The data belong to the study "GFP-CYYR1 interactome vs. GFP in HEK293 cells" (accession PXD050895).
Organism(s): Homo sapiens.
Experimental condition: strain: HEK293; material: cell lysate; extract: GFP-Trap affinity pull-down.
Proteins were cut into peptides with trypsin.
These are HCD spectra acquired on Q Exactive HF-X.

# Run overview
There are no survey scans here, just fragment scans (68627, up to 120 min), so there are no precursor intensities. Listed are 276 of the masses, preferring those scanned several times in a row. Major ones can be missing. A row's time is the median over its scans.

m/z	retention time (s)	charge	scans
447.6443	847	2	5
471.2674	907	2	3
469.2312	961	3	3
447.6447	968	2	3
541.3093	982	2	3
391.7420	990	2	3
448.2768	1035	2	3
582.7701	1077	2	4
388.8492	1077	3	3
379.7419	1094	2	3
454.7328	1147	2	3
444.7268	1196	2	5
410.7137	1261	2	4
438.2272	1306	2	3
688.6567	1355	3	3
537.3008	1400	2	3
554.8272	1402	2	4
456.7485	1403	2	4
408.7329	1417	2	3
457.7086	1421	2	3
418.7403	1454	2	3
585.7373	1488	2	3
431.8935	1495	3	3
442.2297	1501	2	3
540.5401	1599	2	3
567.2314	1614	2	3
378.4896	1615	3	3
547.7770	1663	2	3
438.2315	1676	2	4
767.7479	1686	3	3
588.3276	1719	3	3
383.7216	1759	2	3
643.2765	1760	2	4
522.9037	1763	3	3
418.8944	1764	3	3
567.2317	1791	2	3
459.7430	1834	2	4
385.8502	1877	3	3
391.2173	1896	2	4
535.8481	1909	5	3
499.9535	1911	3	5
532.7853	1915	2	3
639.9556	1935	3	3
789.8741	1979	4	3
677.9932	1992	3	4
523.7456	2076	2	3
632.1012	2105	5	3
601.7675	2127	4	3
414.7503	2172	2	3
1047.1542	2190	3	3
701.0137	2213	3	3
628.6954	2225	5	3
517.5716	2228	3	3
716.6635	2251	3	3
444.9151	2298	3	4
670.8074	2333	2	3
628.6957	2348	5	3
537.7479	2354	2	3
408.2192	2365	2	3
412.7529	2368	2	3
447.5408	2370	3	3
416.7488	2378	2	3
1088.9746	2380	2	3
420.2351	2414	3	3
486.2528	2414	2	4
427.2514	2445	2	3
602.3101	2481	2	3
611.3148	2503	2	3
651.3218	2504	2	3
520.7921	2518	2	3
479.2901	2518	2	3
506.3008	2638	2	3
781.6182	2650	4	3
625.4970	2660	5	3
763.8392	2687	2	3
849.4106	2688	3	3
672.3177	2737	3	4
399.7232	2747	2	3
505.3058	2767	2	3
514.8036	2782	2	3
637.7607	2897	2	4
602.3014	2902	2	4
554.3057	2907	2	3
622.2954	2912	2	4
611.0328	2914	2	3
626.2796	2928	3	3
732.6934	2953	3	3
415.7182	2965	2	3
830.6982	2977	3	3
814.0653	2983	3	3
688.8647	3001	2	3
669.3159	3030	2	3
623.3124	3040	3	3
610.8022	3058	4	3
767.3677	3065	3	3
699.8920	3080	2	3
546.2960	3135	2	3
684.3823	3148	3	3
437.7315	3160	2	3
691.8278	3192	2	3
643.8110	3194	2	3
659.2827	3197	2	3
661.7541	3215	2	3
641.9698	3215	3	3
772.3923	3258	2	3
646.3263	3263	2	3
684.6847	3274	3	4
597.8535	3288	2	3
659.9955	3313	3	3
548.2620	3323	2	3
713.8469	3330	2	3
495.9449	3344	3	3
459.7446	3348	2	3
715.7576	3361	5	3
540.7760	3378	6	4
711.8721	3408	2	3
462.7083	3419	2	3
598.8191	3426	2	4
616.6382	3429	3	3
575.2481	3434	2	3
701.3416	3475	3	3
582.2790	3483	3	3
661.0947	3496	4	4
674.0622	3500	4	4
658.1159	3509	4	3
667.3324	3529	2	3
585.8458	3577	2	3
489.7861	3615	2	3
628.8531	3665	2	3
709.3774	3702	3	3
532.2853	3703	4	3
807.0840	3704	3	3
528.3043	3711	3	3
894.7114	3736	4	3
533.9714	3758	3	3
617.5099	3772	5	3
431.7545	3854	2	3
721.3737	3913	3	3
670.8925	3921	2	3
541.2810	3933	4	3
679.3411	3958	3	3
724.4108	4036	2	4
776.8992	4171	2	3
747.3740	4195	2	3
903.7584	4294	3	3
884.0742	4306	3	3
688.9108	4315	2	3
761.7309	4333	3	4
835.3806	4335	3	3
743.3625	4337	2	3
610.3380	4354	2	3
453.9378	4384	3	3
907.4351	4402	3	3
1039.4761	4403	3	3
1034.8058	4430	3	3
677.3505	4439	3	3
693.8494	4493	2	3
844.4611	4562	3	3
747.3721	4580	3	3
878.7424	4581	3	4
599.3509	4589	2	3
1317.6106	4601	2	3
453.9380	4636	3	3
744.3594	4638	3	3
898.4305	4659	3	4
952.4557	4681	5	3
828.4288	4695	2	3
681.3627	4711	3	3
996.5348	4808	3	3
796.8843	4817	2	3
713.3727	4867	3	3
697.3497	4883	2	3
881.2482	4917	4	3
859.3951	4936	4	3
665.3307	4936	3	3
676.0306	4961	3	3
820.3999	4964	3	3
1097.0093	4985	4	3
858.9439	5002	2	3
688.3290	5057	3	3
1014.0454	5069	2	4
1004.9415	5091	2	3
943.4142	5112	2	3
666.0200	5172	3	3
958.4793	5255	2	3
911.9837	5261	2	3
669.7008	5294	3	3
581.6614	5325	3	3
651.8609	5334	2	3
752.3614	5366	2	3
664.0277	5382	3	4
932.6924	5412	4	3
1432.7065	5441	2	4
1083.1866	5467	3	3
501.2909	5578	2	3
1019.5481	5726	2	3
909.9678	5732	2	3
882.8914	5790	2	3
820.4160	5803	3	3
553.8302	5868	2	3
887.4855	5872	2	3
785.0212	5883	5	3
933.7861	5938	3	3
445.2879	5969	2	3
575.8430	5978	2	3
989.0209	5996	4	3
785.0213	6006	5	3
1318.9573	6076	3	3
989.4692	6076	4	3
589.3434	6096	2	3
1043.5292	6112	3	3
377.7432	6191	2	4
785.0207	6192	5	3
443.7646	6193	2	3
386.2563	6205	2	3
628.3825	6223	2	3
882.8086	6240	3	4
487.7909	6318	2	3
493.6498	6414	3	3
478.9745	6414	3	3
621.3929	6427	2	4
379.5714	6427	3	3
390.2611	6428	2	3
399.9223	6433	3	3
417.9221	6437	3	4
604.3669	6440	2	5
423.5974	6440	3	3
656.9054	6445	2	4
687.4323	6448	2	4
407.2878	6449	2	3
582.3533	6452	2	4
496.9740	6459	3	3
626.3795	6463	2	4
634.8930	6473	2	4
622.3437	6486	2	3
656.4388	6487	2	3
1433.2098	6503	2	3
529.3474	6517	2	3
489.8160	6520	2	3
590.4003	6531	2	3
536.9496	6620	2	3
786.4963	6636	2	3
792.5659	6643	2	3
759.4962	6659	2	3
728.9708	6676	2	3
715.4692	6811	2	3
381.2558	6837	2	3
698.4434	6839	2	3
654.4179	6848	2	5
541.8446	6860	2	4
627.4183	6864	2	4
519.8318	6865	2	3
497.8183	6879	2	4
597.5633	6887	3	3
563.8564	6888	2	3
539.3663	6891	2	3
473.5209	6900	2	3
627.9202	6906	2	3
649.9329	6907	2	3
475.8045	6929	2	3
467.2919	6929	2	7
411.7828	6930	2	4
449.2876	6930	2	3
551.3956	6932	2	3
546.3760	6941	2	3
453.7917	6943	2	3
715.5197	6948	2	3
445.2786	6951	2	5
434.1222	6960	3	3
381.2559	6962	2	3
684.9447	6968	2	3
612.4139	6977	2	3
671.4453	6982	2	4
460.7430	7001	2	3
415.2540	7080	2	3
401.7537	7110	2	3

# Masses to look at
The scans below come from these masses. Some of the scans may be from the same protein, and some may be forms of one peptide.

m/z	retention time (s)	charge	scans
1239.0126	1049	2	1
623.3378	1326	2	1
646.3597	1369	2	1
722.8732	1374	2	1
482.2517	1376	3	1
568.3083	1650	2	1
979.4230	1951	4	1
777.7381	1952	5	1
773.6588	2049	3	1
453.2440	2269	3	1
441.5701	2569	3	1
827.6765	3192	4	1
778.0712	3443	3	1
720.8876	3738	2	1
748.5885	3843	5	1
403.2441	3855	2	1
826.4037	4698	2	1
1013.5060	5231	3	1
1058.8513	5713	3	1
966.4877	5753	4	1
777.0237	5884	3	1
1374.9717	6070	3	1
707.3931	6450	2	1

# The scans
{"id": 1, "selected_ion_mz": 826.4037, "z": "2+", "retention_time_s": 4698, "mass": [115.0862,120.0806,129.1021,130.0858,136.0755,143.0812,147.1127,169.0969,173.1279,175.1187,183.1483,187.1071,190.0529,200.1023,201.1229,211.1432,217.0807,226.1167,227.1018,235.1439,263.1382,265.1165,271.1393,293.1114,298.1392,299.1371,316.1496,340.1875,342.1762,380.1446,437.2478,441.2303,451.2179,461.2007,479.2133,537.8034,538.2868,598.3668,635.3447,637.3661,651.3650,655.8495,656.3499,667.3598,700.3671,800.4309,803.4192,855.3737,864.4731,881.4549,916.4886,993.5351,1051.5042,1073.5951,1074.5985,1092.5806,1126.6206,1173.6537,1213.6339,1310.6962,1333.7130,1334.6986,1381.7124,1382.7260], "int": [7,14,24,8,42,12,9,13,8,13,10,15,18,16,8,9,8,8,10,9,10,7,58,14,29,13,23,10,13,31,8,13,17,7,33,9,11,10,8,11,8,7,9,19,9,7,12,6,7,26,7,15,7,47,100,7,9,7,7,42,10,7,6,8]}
Peak labels: {"175.12": "y1", "437.25": "y3", "637.37": "y5", "993.54": "y8", "1333.71": "y12", "667.36": "y12^2", "190.05": "b1", "1074.60": "y9-18", "537.80": "y9-18^2", "538.29": "y9-17^2", "298.14": "internal SVE-18", "316.15": "internal SVE", "136.08": "immonium Y"}
Peptide matches:
* [Acetyl]-M[Oxidation]EPGSVENLSIVYR: highly likely

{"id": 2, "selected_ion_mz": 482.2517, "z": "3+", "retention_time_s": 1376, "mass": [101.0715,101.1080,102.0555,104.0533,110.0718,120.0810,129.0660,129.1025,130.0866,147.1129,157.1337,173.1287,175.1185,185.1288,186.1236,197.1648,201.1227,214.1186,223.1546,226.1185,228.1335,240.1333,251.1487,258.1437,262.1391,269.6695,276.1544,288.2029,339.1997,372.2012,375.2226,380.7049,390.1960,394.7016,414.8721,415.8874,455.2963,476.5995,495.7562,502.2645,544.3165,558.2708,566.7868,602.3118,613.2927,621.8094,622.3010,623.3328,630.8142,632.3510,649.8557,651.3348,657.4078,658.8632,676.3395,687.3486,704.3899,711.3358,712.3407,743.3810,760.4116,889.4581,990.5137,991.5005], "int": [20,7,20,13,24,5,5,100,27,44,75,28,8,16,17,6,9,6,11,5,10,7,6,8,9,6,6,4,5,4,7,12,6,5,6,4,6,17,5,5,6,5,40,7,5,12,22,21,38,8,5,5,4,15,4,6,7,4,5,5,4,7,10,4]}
Peak labels: {"147.11": "y1", "276.15": "y2", "390.20": "y3", "566.79": "y9^2", "630.81": "y10^2", "687.35": "y11^2", "185.13": "b2", "129.10": "y1-18", "130.09": "y1-17", "258.14": "y2-18", "558.27": "y9-17^2", "621.81": "y10-18^2", "622.30": "y10-17^2", "157.13": "a2", "101.07": "immonium Q", "101.11": "immonium K", "102.06": "immonium E"}
Peptide matches:
* ALQTERNELNEK: almost certain
Likely co-fragmented peptide: KLNVTEQEKIDK (3+, m/z 482.27): y2 262.14, y3 375.22, b4 455.30, y7 889.46, y8 990.51

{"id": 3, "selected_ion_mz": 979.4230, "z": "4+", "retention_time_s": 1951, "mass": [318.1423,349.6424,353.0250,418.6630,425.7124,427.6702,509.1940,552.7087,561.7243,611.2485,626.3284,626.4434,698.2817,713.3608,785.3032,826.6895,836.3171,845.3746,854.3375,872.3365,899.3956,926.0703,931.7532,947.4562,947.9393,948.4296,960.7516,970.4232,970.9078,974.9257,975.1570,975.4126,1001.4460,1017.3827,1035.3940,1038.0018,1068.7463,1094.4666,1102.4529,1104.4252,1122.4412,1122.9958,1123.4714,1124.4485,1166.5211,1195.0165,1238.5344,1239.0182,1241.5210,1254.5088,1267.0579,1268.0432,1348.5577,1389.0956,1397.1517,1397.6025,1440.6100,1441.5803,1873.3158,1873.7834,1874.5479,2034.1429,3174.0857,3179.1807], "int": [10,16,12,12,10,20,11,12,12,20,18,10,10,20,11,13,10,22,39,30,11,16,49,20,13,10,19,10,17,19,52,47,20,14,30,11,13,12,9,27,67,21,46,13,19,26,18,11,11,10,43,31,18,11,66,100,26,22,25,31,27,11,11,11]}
Peak labels: {"626.33": "y6", "713.36": "y7", "425.71": "y8^2", "1001.45": "y20^2", "1094.47": "y21^2", "1123.00": "y22^2", "1166.52": "y23^2", "1195.02": "y24^2", "1238.53": "y25^2", "1267.06": "y26^2", "1348.56": "y27^2", "899.40": "y27^3", "931.75": "y28^3", "1440.61": "y29^2", "960.75": "y29^3", "611.25": "b7", "698.28": "b8", "349.64": "b8^2", "785.30": "b9", "872.34": "b10", "1035.39": "b11", "1122.44": "b12", "561.72": "b12^2", "1389.10": "b28^2", "854.34": "b10-18", "427.67": "b10-18^2", "1017.38": "b11-18", "509.19": "b11-18^2", "1104.43": "b12-18", "552.71": "b12-18^2", "974.93": "p-18^4", "975.16": "p-17^4", "318.14": "internal PYG", "975.41": "p-17^4 iso1"}
Peptide matches:
* HGSGSGQSSSYSPYGSGSGWSSSRGPYESGSGHSSGLGHR: highly likely

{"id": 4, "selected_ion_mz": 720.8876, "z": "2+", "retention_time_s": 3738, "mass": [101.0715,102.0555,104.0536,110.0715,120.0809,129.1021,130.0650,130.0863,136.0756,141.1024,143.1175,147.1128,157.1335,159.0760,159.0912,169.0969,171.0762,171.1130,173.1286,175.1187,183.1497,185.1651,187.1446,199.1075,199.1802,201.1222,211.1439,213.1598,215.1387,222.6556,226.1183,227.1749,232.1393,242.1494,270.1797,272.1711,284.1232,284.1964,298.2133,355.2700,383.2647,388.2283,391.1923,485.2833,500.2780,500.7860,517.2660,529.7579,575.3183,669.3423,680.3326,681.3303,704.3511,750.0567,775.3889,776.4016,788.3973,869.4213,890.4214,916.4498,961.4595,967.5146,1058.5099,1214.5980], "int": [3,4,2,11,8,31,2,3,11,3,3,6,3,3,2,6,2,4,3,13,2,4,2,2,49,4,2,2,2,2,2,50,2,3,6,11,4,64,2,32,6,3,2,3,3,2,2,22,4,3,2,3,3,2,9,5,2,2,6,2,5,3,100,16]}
Peak labels: {"175.12": "y1", "391.19": "y3", "575.32": "y5", "704.35": "y6", "775.39": "y7", "890.42": "y8", "961.46": "y9", "1058.51": "y10", "529.76": "y10^2", "1214.60": "y12", "227.17": "b2", "284.20": "b3", "383.26": "b4", "199.18": "a2", "355.27": "a4", "141.10": "internal PA-28", "143.12": "internal IG-28", "169.10": "internal PA", "171.11": "internal IG", "173.13": "internal LS-28", "201.12": "internal LS", "270.18": "internal IGV", "284.12": "internal PAD", "102.06": "immonium E"}
Peptide matches:
* LIGVPADAEALSER: almost certain

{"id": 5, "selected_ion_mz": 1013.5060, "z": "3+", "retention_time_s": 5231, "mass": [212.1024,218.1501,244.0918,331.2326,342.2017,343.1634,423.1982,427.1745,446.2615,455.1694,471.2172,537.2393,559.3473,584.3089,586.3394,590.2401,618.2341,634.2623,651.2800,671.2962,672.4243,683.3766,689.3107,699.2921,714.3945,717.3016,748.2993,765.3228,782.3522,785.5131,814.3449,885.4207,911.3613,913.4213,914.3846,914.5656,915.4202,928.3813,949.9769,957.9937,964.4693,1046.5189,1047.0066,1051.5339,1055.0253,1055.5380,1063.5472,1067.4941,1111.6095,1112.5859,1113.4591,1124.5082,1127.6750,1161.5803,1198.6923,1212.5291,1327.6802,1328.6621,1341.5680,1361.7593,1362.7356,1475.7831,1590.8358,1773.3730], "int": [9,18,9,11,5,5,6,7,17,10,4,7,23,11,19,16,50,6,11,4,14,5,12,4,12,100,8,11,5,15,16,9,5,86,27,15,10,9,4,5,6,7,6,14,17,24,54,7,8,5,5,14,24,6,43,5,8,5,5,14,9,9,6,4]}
Peak labels: {"218.15": "y2", "331.23": "y3", "446.26": "y4", "559.35": "y5", "672.42": "y6", "785.51": "y7", "914.57": "y8", "1127.68": "y10", "1198.69": "y11", "1361.76": "y12", "1475.78": "y13", "957.99": "y17^2", "1063.55": "y20^2", "455.17": "b4", "618.23": "b5", "717.30": "b6", "814.34": "b7", "913.42": "b8", "1067.49": "b10", "1124.51": "b11", "782.35": "b15^2", "1055.03": "y20-17^2", "699.29": "b6-18", "427.17": "a4", "590.24": "a5", "689.31": "a6", "885.42": "a8", "212.10": "internal PN", "342.20": "internal VEL", "343.16": "internal NVE", "423.20": "internal PGGPN", "537.24": "internal PGGPNN"}
Peptide matches:
* MADHYVPVPGGPNNNNYANVELILDIAK: almost certain

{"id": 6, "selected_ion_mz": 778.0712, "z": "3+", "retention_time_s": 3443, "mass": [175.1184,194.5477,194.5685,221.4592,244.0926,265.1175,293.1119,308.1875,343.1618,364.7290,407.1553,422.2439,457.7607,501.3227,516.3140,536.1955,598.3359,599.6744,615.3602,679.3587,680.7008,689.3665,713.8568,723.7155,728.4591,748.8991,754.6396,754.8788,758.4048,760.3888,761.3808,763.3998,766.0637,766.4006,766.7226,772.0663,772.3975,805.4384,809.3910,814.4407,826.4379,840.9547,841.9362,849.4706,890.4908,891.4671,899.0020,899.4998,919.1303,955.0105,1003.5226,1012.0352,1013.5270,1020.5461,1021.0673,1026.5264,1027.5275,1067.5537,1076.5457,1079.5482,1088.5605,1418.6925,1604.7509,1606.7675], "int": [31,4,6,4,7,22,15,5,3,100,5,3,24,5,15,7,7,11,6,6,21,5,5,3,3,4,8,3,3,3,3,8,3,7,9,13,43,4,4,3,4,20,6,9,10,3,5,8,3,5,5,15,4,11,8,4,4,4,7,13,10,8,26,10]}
Peak labels: {"175.12": "y1", "501.32": "y4", "615.36": "y5", "308.19": "y5^2", "728.46": "y6", "364.73": "y6^2", "422.24": "y7^2", "457.76": "y8^2", "679.36": "y12^2", "849.47": "y15^2", "899.00": "y16^2", "1020.55": "y18^2", "680.70": "y18^3", "723.72": "y19^3", "293.11": "b2", "407.16": "b3", "536.20": "b4", "1418.69": "b12", "1604.75": "b14", "1079.55": "b19^2", "598.34": "y5-17", "826.44": "y7-17", "1026.53": "y9-17", "748.90": "y13-17^2", "805.44": "y14-17^2", "840.95": "y15-17^2", "890.49": "y16-17^2", "955.01": "y17-17^2", "1012.04": "y18-17^2", "1076.55": "y19-17^2", "265.12": "a2", "772.07": "p-18^3", "772.40": "p-17^3", "244.09": "internal EN", "343.16": "internal NEV", "899.50": "y16^2 iso1", "1027.53": "y9-17 iso1"}
Peptide matches:
* YENEVALRQSVEADINGLRR: almost certain

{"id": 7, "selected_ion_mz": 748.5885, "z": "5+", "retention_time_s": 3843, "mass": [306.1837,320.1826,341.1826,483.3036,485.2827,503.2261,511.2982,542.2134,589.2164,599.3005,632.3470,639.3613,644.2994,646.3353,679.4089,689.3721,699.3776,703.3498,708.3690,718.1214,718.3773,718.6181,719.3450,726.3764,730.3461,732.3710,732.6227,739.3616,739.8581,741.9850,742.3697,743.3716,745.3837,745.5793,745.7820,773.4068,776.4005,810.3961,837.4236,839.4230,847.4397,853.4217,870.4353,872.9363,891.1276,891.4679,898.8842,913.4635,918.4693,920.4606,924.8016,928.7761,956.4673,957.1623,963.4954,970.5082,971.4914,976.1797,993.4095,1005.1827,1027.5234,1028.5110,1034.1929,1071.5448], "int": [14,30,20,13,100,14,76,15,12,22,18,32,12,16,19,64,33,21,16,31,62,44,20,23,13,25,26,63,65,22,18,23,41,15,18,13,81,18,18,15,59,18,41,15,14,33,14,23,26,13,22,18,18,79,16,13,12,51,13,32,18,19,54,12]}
Peak labels: {"646.34": "y5", "853.42": "y20^3", "891.13": "y21^3", "924.80": "y22^3", "957.16": "y23^3", "976.18": "y24^3", "1005.18": "y25^3", "1034.19": "y26^3", "511.30": "b5", "639.36": "b6", "320.18": "b6^2", "726.38": "b7", "870.44": "b9", "708.37": "b7-18", "483.30": "a5", "891.47": "y21^3 iso1"}
Peptide matches:
* SRGPIQSSGPTIQDYLNRPRPTWEEVKEQLEK: highly likely

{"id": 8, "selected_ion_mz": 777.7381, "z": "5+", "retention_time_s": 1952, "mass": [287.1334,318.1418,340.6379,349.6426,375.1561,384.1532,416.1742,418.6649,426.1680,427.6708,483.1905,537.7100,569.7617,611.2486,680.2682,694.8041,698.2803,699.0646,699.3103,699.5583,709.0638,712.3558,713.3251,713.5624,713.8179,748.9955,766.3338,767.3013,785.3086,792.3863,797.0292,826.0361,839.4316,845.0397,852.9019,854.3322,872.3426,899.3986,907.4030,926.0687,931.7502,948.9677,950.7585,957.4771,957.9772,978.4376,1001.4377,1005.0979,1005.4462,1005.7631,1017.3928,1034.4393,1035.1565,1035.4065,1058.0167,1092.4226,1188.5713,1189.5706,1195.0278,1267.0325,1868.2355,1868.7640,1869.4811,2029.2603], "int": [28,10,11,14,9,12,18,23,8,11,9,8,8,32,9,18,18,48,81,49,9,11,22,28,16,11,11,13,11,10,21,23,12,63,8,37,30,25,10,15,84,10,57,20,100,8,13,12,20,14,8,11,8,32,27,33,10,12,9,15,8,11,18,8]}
Peak labels: {"569.76": "y12^2", "1001.44": "y20^2", "749.00": "y22^3", "1195.03": "y24^2", "797.03": "y24^3", "826.04": "y25^3", "1267.03": "y26^2", "845.04": "y26^3", "899.40": "y27^3", "931.75": "y28^3", "950.76": "y29^3", "1005.10": "y30^3", "426.17": "b5", "483.19": "b6", "611.25": "b7", "698.28": "b8", "349.64": "b8^2", "785.31": "b9", "872.34": "b10", "1035.41": "b11", "1092.42": "b12", "680.27": "b8-18", "340.64": "b8-18^2", "767.30": "b9-18", "384.15": "b9-18^2", "854.33": "b10-18", "427.67": "b10-18^2", "1017.39": "b11-18", "537.71": "b12-18^2", "318.14": "internal YGP"}
Peptide matches:
* HGSGSGQSSSYGPYGSGSGWSSSRGPYESGSGHSSGLGHR: highly likely
Likely co-fragmented peptide: SQAEPLSGNKEPLADTSSNQQK (3+, m/z 777.05): b3 287.13, b4 416.17, y8 907.40, y9 978.44, y11 1188.57

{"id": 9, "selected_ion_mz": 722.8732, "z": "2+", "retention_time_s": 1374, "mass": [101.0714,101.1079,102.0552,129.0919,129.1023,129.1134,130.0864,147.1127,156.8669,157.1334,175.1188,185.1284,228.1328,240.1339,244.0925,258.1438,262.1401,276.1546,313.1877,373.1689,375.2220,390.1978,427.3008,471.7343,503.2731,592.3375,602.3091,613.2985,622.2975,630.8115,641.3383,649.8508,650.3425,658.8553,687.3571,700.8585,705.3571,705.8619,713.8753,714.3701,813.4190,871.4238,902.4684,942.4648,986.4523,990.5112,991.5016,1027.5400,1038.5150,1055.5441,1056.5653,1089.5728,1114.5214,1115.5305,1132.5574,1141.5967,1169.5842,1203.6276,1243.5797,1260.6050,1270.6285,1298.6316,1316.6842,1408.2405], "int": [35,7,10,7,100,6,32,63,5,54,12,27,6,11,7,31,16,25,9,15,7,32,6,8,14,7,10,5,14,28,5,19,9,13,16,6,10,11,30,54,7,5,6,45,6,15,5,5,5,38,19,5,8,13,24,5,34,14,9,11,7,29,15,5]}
The same neutral mass as scan 2, in a different charge state and at about the same time. The peaks in common include scan 2's b2, y1, y2, y3, y10^2 and y11^2.
Peak labels: {"147.11": "y1", "276.15": "y2", "390.20": "y3", "902.47": "y7", "1132.56": "y9", "1260.61": "y10", "630.81": "y10^2", "687.36": "y11^2", "185.13": "b2", "313.19": "b3", "813.42": "b7", "942.46": "b8", "471.73": "b8^2", "1055.54": "b9", "1169.58": "b10", "1298.63": "b11", "129.10": "y1-18", "130.09": "y1-17", "258.14": "y2-18", "373.17": "y3-17", "1115.53": "y9-17", "1243.58": "y10-17", "622.30": "y10-17^2", "1038.52": "b9-17", "157.13": "a2", "1141.60": "a10", "1270.63": "a11", "228.13": "internal LN", "244.09": "internal NE", "101.07": "immonium Q", "101.11": "immonium K", "102.06": "immonium E", "129.11": "immonium R"}
Peptide matches:
* ALQTERNELNEK: almost certain
Likely co-fragmented peptide: KLNVTEQEKIDK (2+, m/z 722.90): y2 262.14, y3 375.22, y8 990.51, y9 1089.57, y10 1203.63

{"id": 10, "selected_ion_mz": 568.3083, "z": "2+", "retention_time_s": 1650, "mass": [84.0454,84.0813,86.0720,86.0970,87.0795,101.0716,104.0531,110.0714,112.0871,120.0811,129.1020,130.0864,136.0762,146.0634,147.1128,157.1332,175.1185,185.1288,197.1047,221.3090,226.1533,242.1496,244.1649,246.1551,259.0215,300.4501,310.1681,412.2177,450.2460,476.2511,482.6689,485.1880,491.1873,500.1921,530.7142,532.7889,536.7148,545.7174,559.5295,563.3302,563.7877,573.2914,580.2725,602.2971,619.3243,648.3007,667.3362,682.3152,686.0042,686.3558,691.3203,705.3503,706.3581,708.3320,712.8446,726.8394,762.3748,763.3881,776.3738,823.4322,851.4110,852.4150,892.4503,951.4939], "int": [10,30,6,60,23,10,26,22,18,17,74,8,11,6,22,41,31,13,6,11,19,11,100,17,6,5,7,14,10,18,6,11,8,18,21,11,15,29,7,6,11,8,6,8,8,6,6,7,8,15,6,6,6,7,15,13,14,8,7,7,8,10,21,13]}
Peak labels: {"147.11": "y1", "244.16": "y2", "573.29": "y5", "823.43": "y7", "412.22": "y7^2", "951.49": "y9", "476.25": "y9^2", "532.79": "y10^2", "185.13": "b2", "242.15": "b3", "450.25": "b5", "563.33": "b6", "892.45": "b9", "129.10": "y1-18", "130.09": "y1-17", "226.15": "y2-18", "157.13": "a2", "84.05": "immonium E-18", "84.08": "immonium K-17", "86.10": "immonium L/I", "110.07": "immonium H"}
Peptide matches:
* ALGAHLEAEPK: almost certain

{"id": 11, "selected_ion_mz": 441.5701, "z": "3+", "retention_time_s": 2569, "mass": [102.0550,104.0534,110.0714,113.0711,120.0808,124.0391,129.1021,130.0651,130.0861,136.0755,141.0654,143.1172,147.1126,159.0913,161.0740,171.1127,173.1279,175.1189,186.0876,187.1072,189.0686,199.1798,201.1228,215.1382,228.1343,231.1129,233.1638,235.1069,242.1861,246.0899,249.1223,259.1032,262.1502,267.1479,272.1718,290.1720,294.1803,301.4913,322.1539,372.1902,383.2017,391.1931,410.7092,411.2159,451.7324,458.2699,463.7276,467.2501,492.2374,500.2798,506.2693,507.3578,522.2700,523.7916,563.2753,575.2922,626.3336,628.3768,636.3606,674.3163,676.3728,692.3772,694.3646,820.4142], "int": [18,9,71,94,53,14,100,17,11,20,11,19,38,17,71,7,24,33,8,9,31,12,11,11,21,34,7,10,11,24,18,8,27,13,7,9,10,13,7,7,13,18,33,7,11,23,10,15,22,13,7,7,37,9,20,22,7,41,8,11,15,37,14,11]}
Peak labels: {"175.12": "y1", "262.15": "y2", "391.19": "y3", "492.24": "y4", "563.28": "y5", "820.41": "y7", "410.71": "y7^2", "467.25": "y8^2", "523.79": "y9^2", "674.32": "y6-18", "259.10": "b2-18", "372.19": "b3-18", "522.27": "b9-18^2", "102.06": "a1", "249.12": "a2", "120.08": "immonium F"}
Peptide matches:
* EFLLKEATESR: almost certain

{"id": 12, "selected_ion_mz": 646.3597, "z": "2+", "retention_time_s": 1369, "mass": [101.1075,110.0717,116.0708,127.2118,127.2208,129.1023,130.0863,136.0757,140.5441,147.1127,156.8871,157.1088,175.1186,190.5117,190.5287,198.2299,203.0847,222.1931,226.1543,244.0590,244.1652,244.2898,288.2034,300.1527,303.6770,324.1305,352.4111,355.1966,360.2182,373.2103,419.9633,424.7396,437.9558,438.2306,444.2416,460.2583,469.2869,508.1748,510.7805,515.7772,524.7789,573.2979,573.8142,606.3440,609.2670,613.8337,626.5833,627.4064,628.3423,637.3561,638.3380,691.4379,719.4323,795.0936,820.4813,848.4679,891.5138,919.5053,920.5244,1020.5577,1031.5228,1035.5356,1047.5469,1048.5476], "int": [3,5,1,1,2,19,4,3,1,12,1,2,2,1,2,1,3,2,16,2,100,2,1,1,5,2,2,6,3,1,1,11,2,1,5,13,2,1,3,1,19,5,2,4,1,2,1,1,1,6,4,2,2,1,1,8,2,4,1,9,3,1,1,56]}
Relative to scan 10, this peptide measures about 156.10 Da heavier. The peaks in common include that scan's y1 and y2. Moved by the same mass: that scan's b5 to 606.34 (b6 here), b6 to 719.43 (b7 here), b9 to 1048.55 (b10 here).
Peak labels: {"147.11": "y1", "244.17": "y2", "373.21": "y3", "444.24": "y4", "469.29": "b5", "606.34": "b6", "303.68": "b6^2", "719.43": "b7", "360.22": "b7^2", "848.47": "b8", "424.74": "b8^2", "919.51": "b9", "460.26": "b9^2", "1048.55": "b10", "524.78": "b10^2", "129.10": "y1-18", "130.09": "y1-17", "226.15": "y2-18", "355.20": "y3-18", "1047.55": "y10-17", "1031.52": "b10-17", "515.78": "b10-18^2", "691.44": "a7", "820.48": "a8", "891.51": "a9", "1020.56": "a10", "637.36": "p-18^2", "101.11": "immonium K", "110.07": "immonium H"}
Peptide matches:
* RALGAHLEAEPK: almost certain

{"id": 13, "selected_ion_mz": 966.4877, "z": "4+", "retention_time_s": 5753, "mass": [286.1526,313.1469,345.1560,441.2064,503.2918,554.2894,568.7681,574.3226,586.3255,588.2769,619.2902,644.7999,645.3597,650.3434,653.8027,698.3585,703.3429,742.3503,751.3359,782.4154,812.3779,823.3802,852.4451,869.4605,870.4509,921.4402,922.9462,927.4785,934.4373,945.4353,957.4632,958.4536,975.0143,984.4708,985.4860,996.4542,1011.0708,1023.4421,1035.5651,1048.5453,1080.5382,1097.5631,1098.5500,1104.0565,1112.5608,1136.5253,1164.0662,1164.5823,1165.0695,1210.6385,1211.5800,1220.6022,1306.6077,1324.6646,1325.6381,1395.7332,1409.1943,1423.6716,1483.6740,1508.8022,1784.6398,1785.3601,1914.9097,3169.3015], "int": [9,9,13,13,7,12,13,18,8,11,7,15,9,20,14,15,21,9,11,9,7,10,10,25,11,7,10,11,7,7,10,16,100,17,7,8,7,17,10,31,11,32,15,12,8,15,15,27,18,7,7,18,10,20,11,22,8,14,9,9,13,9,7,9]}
Peak labels: {"503.29": "y4", "574.32": "y5", "645.36": "y6", "782.42": "y7", "869.46": "y8", "984.47": "y9", "1097.56": "y10", "1210.64": "y11", "1324.66": "y12", "1395.73": "y13", "698.36": "y13^2", "1508.80": "y14", "975.01": "y18^2", "650.34": "y18^3", "1048.55": "y19^2", "1112.56": "y20^2", "1164.07": "y21^2", "1220.60": "y22^2", "985.49": "y27^3", "588.28": "b5", "751.34": "b6", "1023.44": "b9", "1136.53": "b10", "568.77": "b10^2", "619.29": "b11^2", "1423.67": "b13", "1914.91": "b17", "1080.54": "y10-17", "1104.06": "y20-17^2", "1306.61": "b12-18", "653.80": "b12-18^2", "703.34": "b13-18^2", "313.15": "internal PSQ", "345.16": "internal LCQ", "441.21": "internal PSQQ", "554.29": "internal PSQQI"}
Peptide matches:
* KEMAQYASNITSVLCQFPSQQIANILDSHAATLNR: almost certain

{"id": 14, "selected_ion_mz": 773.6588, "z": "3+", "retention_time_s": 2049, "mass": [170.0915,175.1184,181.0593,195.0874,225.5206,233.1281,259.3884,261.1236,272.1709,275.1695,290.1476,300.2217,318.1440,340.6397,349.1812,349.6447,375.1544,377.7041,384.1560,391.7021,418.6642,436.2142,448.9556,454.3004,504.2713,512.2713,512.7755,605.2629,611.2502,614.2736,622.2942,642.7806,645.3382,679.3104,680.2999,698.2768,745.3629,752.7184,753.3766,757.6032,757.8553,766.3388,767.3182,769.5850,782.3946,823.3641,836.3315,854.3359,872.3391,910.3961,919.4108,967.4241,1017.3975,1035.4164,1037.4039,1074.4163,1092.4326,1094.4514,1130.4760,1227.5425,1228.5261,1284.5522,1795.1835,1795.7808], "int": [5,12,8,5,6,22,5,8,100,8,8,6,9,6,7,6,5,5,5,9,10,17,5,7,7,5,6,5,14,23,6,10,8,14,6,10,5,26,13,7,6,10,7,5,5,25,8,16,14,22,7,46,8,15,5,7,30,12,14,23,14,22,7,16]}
Against scan 8, this peptide measures about 1565.70 Da lighter. Shared peaks include scan 8's b7, b8, b8^2, b10, b11 and b12.
Peak labels: {"175.12": "y1", "349.18": "y3", "436.21": "y4", "622.29": "y5", "679.31": "y6", "766.34": "y7", "823.36": "y8", "910.40": "y9", "967.42": "y10", "1130.48": "y11", "1227.54": "y12", "614.27": "y12^2", "1284.55": "y13", "642.78": "y13^2", "195.09": "b2", "611.25": "b7", "698.28": "b8", "349.64": "b8^2", "872.34": "b10", "1035.42": "b11", "1092.43": "b12", "605.26": "y5-17", "340.64": "b8-18^2", "767.32": "b9-18", "384.16": "b9-18^2", "854.34": "b10-18", "1017.40": "b11-18", "1074.42": "b12-18", "233.13": "internal PY-28", "261.12": "internal PY", "318.14": "internal YGP"}
Peptide matches:
* HGSGSGQSSSYGPYGSGSGWSSSR: almost certain

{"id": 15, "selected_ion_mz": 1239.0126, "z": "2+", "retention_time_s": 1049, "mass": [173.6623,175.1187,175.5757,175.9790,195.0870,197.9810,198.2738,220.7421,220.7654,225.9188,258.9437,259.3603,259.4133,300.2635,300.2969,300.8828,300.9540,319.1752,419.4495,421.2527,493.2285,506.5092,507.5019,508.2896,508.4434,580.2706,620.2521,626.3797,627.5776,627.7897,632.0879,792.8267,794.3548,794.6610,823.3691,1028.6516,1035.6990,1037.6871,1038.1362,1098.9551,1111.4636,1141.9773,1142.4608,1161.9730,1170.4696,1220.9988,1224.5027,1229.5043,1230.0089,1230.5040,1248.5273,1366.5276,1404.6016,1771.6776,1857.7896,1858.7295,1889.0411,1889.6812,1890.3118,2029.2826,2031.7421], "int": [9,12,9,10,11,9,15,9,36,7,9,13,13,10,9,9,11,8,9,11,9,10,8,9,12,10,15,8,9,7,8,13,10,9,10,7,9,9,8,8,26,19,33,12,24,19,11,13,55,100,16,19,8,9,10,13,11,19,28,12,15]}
Peak labels: {"175.12": "y1", "319.18": "y3", "493.23": "y5", "580.27": "y6", "823.37": "y8", "1111.46": "y12", "1248.53": "y13", "1857.79": "y19", "1141.98": "y24^2", "1170.47": "y25^2", "195.09": "b2", "620.25": "b7", "1229.50": "b13", "1366.53": "b14", "1161.97": "y25-17^2", "1230.01": "p-18^2", "1230.50": "p-17^2"}
Peptide matches:
* HGSGSGHSSSYGQHGSGSGWSSSSGR: highly likely

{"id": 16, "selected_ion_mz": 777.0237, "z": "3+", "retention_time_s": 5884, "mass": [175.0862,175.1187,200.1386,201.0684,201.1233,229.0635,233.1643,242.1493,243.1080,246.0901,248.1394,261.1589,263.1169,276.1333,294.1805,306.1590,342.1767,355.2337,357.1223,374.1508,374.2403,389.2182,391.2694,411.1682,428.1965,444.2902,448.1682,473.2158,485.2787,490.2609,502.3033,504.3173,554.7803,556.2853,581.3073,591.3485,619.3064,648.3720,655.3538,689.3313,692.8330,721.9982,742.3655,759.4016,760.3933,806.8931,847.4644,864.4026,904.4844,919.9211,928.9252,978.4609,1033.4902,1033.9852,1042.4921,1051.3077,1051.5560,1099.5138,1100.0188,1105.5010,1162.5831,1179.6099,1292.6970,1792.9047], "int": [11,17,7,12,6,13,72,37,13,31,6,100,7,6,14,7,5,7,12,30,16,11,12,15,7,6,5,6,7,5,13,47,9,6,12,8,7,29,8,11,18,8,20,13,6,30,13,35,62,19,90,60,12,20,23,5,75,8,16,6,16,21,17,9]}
Peak labels: {"175.12": "y1", "444.29": "y4", "490.26": "y8^2", "554.78": "y9^2", "619.31": "y10^2", "692.83": "y11^2", "742.37": "y12^2", "806.89": "y13^2", "864.40": "y14^2", "928.93": "y15^2", "978.46": "y16^2", "1042.49": "y17^2", "1099.51": "y18^2", "246.09": "b2", "374.15": "b3", "473.22": "b4", "919.92": "y15-18^2", "1033.49": "y17-18^2", "1033.99": "y17-17^2", "229.06": "b2-17", "357.12": "b3-17", "342.18": "internal NQV", "1100.02": "y18^2 iso1"}
Peptide matches:
* MNQVEDEVFEEFCREIGVR: almost certain

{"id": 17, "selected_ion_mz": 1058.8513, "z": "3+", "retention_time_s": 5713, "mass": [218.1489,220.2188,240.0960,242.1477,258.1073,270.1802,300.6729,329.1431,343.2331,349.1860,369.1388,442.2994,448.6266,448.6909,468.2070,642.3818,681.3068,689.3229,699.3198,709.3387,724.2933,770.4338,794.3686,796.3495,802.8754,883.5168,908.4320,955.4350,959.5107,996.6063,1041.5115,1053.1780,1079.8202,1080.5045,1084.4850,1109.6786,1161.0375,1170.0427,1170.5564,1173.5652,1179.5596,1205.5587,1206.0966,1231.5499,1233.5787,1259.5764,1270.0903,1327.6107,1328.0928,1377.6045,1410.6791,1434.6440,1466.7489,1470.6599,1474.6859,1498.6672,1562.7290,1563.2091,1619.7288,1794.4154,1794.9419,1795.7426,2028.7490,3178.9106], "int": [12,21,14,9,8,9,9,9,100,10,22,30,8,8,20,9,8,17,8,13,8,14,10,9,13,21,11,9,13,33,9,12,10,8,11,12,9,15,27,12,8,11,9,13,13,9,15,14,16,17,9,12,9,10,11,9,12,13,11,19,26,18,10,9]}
Peak labels: {"218.15": "y2", "349.19": "y3", "955.44": "y8", "1084.49": "y9", "1231.55": "y10", "1474.69": "y12", "1041.51": "y17^2", "1233.58": "y20^2", "240.10": "b2", "369.14": "b3", "468.21": "b4", "709.34": "b6", "908.43": "b15^2", "794.37": "y13-18^2", "1161.04": "y19-17^2", "1470.66": "b24-17^2", "1053.18": "p-17^3"}
Peptide matches:
* [Gln->pyro-Glu]-QQEVQLKQQLSLYMDKFEEFQTTMAK: highly likely

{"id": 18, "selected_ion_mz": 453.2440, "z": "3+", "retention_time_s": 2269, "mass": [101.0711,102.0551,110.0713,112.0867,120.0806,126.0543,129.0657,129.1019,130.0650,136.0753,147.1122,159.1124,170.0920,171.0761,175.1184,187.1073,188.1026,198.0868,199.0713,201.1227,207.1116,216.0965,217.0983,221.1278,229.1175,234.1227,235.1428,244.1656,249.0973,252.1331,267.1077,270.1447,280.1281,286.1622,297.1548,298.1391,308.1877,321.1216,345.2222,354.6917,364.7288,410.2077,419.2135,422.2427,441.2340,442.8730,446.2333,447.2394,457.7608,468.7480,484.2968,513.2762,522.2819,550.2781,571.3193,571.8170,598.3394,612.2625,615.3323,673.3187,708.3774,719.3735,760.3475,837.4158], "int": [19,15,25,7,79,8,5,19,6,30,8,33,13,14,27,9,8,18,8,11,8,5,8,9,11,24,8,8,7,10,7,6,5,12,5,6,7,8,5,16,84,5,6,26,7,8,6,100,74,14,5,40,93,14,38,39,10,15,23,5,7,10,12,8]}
Relative to scan 6, this peptide measures about 974.48 Da lighter. Shared peaks include scan 6's y1, y5^2, y6^2, y7^2 and y8^2.
Peak labels: {"175.12": "y1", "308.19": "y5^2", "364.73": "y6^2", "422.24": "y7^2", "457.76": "y8^2", "522.28": "y9^2", "571.82": "y10^2", "615.33": "y11^2", "216.10": "b2", "484.30": "y4-17", "598.34": "y5-17", "513.28": "y9-18^2", "198.09": "b2-18", "199.07": "b2-17", "297.15": "b3-18", "298.14": "b3-17", "612.26": "b6-18", "101.07": "a1", "188.10": "a2", "447.24": "p-18^3", "159.11": "internal SV-28", "187.11": "internal SV", "201.12": "internal VE-28", "229.12": "internal VE", "102.06": "immonium E", "112.09": "immonium R-17"}
Peptide matches:
* QSVEADINGLRR: almost certain
Likely co-fragmented peptide: NFYVEHPEVAR (3+, m/z 454.23): y3 345.22, y5 571.32, y6 708.38, y7 837.42

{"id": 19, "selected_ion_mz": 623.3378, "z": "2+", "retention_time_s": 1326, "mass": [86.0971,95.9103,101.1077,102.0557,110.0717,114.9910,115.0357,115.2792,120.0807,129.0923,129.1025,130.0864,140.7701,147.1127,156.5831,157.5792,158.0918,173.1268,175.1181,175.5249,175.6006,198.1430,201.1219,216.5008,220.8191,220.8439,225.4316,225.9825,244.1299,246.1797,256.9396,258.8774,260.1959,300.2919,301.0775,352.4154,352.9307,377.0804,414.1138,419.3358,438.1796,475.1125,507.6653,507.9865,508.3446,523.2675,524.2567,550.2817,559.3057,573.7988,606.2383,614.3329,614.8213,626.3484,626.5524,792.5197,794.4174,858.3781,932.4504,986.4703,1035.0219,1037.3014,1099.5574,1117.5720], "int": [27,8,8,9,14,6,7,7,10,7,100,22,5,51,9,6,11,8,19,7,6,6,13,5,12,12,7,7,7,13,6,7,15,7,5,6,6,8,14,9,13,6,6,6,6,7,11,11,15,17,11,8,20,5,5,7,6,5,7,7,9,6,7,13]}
Peak labels: {"147.11": "y1", "260.20": "y2", "1117.57": "y9", "244.13": "b2", "858.38": "b7", "986.47": "b8", "1099.56": "b9", "550.28": "b9^2", "129.10": "y1-18", "130.09": "y1-17", "101.11": "a1", "614.33": "p-18^2", "614.82": "p-17^2", "86.10": "immonium L/I", "102.06": "immonium E"}
Peptide matches:
* KDENEIEKLK: almost certain

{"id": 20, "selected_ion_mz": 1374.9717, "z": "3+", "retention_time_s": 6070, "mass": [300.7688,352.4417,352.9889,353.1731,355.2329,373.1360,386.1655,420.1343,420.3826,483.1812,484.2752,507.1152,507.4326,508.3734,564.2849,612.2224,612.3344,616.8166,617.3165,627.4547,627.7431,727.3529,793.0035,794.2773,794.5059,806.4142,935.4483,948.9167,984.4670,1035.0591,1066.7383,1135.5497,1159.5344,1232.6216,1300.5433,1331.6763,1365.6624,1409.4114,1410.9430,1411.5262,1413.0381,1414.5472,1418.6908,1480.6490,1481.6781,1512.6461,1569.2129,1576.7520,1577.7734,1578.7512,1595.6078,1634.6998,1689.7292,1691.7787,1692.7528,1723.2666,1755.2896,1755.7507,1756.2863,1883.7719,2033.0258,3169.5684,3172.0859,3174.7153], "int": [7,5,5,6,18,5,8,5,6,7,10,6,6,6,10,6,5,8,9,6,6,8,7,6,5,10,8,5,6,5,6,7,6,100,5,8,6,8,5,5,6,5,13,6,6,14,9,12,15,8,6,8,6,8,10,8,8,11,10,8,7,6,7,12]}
Peak labels: {"564.28": "y4", "806.41": "y6", "935.45": "y7", "1232.62": "y10", "616.82": "y10^2", "1331.68": "y11", "355.23": "b3", "484.28": "b4", "612.33": "b5", "727.35": "b6", "984.47": "b8", "1723.27": "b30^2", "373.14": "internal EQD", "386.17": "internal QEQ", "617.32": "y10^2 iso1"}
Peptide matches:
* LLQEQDQELCEILCM[Oxidation]PHYDIDSASVPSLEELNQFR isolated at M+1: more likely than not
* LLQEQDQ[Deamidated]ELCEILCM[Oxidation]PHYDIDSASVPSLEELNQFR: less likely
Deamidation and a 13C precursor both add about 1 Da.

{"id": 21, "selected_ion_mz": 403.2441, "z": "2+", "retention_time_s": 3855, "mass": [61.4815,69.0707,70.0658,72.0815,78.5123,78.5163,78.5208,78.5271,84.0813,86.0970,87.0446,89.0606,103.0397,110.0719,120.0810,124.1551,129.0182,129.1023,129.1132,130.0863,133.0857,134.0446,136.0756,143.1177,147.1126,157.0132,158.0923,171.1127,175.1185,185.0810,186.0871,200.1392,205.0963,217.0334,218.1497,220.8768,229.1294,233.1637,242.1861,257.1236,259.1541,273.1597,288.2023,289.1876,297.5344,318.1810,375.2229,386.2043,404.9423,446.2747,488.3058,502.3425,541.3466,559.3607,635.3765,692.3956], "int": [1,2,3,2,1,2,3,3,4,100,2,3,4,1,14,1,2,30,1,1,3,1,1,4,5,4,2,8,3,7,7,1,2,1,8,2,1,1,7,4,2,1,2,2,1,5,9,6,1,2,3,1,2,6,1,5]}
Peak labels: {"147.11": "y1", "375.22": "y3", "488.31": "y4", "635.38": "y5", "692.40": "y6", "171.11": "b2", "318.18": "b3", "129.10": "y1-18", "130.09": "y1-17", "143.12": "a2", "205.10": "internal GF", "72.08": "immonium V", "84.08": "immonium K-17", "86.10": "immonium L/I", "120.08": "immonium F"}
Peptide matches:
* LGFIVEK: highly likely

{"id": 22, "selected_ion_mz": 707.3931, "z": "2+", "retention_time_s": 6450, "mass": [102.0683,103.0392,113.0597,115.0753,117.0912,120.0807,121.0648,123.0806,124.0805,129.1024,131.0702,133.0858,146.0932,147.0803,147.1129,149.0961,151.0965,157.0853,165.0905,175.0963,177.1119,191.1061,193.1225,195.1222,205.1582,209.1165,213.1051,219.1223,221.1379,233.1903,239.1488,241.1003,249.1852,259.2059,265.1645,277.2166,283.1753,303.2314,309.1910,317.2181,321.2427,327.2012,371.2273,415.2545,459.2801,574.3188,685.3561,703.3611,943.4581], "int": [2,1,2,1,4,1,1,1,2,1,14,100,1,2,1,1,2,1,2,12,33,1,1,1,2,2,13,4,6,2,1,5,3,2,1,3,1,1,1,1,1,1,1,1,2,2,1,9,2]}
Peak labels: {"147.11": "y1", "317.22": "y3", "574.32": "y5", "703.36": "y6", "129.10": "y1-18", "685.36": "y6-18"}
Peptide matches:
* LILLEEEEQGLK: highly likely

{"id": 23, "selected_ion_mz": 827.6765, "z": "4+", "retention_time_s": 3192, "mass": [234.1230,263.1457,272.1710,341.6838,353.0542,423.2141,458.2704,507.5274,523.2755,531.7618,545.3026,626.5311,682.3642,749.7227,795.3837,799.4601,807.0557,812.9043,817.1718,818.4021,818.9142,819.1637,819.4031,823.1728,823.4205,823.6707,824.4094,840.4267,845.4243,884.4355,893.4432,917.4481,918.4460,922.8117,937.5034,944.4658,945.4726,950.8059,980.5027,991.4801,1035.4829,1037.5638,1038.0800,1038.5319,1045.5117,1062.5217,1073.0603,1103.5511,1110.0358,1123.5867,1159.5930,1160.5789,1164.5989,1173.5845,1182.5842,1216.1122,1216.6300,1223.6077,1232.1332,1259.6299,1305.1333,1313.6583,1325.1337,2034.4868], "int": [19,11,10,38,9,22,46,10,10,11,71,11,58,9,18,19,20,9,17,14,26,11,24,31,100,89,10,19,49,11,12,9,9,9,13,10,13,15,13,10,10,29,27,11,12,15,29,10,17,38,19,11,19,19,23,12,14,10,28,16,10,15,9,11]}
Peak labels: {"458.27": "y4", "545.30": "y5", "682.36": "y6", "341.68": "y6^2", "845.42": "y7", "423.21": "y7^2", "523.28": "y9^2", "1159.59": "y11", "1037.56": "y19^2", "1073.06": "y20^2", "1123.59": "y21^2", "1216.11": "y23^2", "1259.63": "y24^2", "917.45": "y26^3", "991.48": "b9", "1062.52": "b10", "531.76": "b10^2", "818.40": "b16^2", "1103.55": "b21^2", "1182.58": "b23^2", "1232.13": "b24^2", "1313.66": "b25^2", "950.81": "b27^3", "1045.51": "b10-17", "1173.58": "b23-18^2", "1223.61": "b24-17^2", "1305.13": "b25-17^2", "823.17": "p-18^4", "823.42": "p-17^4", "823.67": "p-17^4 iso1"}
Peptide matches:
* KLNTTTMSNATANSSIRPIFGGTVYHSPVSR: almost certain

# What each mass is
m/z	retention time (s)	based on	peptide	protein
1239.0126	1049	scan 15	HGSGSGHSSSYGQHGSGSGWSSSSGR	HRNR, a contaminant
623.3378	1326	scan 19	KDENEIEKLK	SMC1A
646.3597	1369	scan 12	RALGAHLEAEPK	TXLNG
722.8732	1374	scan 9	ALQTERNELNEK	TXLNG
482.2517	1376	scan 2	ALQTERNELNEK	TXLNG
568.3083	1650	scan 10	ALGAHLEAEPK	TXLNG
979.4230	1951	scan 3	HGSGSGQSSSYSPYGSGSGWSSSRGPYESGSGHSSGLGHR	HRNR, a contaminant
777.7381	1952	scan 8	HGSGSGQSSSYGPYGSGSGWSSSRGPYESGSGHSSGLGHR	HRNR, a contaminant
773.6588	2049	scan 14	HGSGSGQSSSYGPYGSGSGWSSSR	HRNR, a contaminant
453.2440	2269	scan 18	QSVEADINGLRR	KRT10 (or a close relative), a contaminant
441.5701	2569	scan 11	EFLLKEATESR	TXLNG
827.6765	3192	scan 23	KLNTTTMSNATANSSIRPIFGGTVYHSPVSR	PRC1
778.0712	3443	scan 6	YENEVALRQSVEADINGLRR	KRT10 (or a close relative), a contaminant
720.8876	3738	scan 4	LIGVPADAEALSER	SPDL1
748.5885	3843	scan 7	SRGPIQSSGPTIQDYLNRPRPTWEEVKEQLEK	FAM133B
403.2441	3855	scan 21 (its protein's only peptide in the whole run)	LGFIVEK	P2RX2 (rests on one peptide)
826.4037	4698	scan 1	[Acetyl]-M[Oxidation]EPGSVENLSIVYR	RPUSD1
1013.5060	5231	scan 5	MADHYVPVPGGPNNNNYANVELILDIAK	ACACA
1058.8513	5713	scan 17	[Gln->pyro-Glu]-QQEVQLKQQLSLYMDKFEEFQTTMAK	TXLNG
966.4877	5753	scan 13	KEMAQYASNITSVLCQFPSQQIANILDSHAATLNR	ACACA
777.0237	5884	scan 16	MNQVEDEVFEEFCREIGVR	SMC1A
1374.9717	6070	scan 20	LLQEQDQELCEILCM[Oxidation]PHYDIDSASVPSLEELNQFR isolated at M+1 (uncertain)	PRC1
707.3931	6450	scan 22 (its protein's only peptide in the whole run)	LILLEEEEQGLK	ADAMTS12 (rests on one peptide)

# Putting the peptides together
- Scans 2, 9, 10, 11, 12 and 17: 5 peptides of Gamma-taxilin (TXLNG, Q9NUQ3). These scans cover residues 327-337, 345-370, 440-451 and 495-506 of its 528 residues.
- Scans 3, 8, 14 and 15: 4 peptides of Hornerin (HRNR, Q86YZ3), a common contaminant. These scans cover residues 1365-1390, 1954-1993 and 2424-2463 of its 2850 residues.
- Scans 5 and 13: 2 peptides of Acetyl-CoA carboxylase 1 (ACACA, Q13085). These scans cover residues 171-198 and 920-954 of its 2346 residues.
- Scans 6 and 18: 2 peptides of Keratin, type I cytoskeletal 10 (KRT10, P13645), a common contaminant. These scans cover residues 238-257 of its 584 residues. 1 of the peptides could also come from a close relative.
- Scans 16 and 19: 2 peptides of Structural maintenance of chromosomes protein 1A (SMC1A, Q14683). These scans cover residues 769-787 and 844-853 of its 1233 residues.
- Scans 20 and 23: 2 peptides of Protein regulator of cytokinesis 1 (PRC1, O43663). These scans cover residues 123-157 and 487-517 of its 620 residues.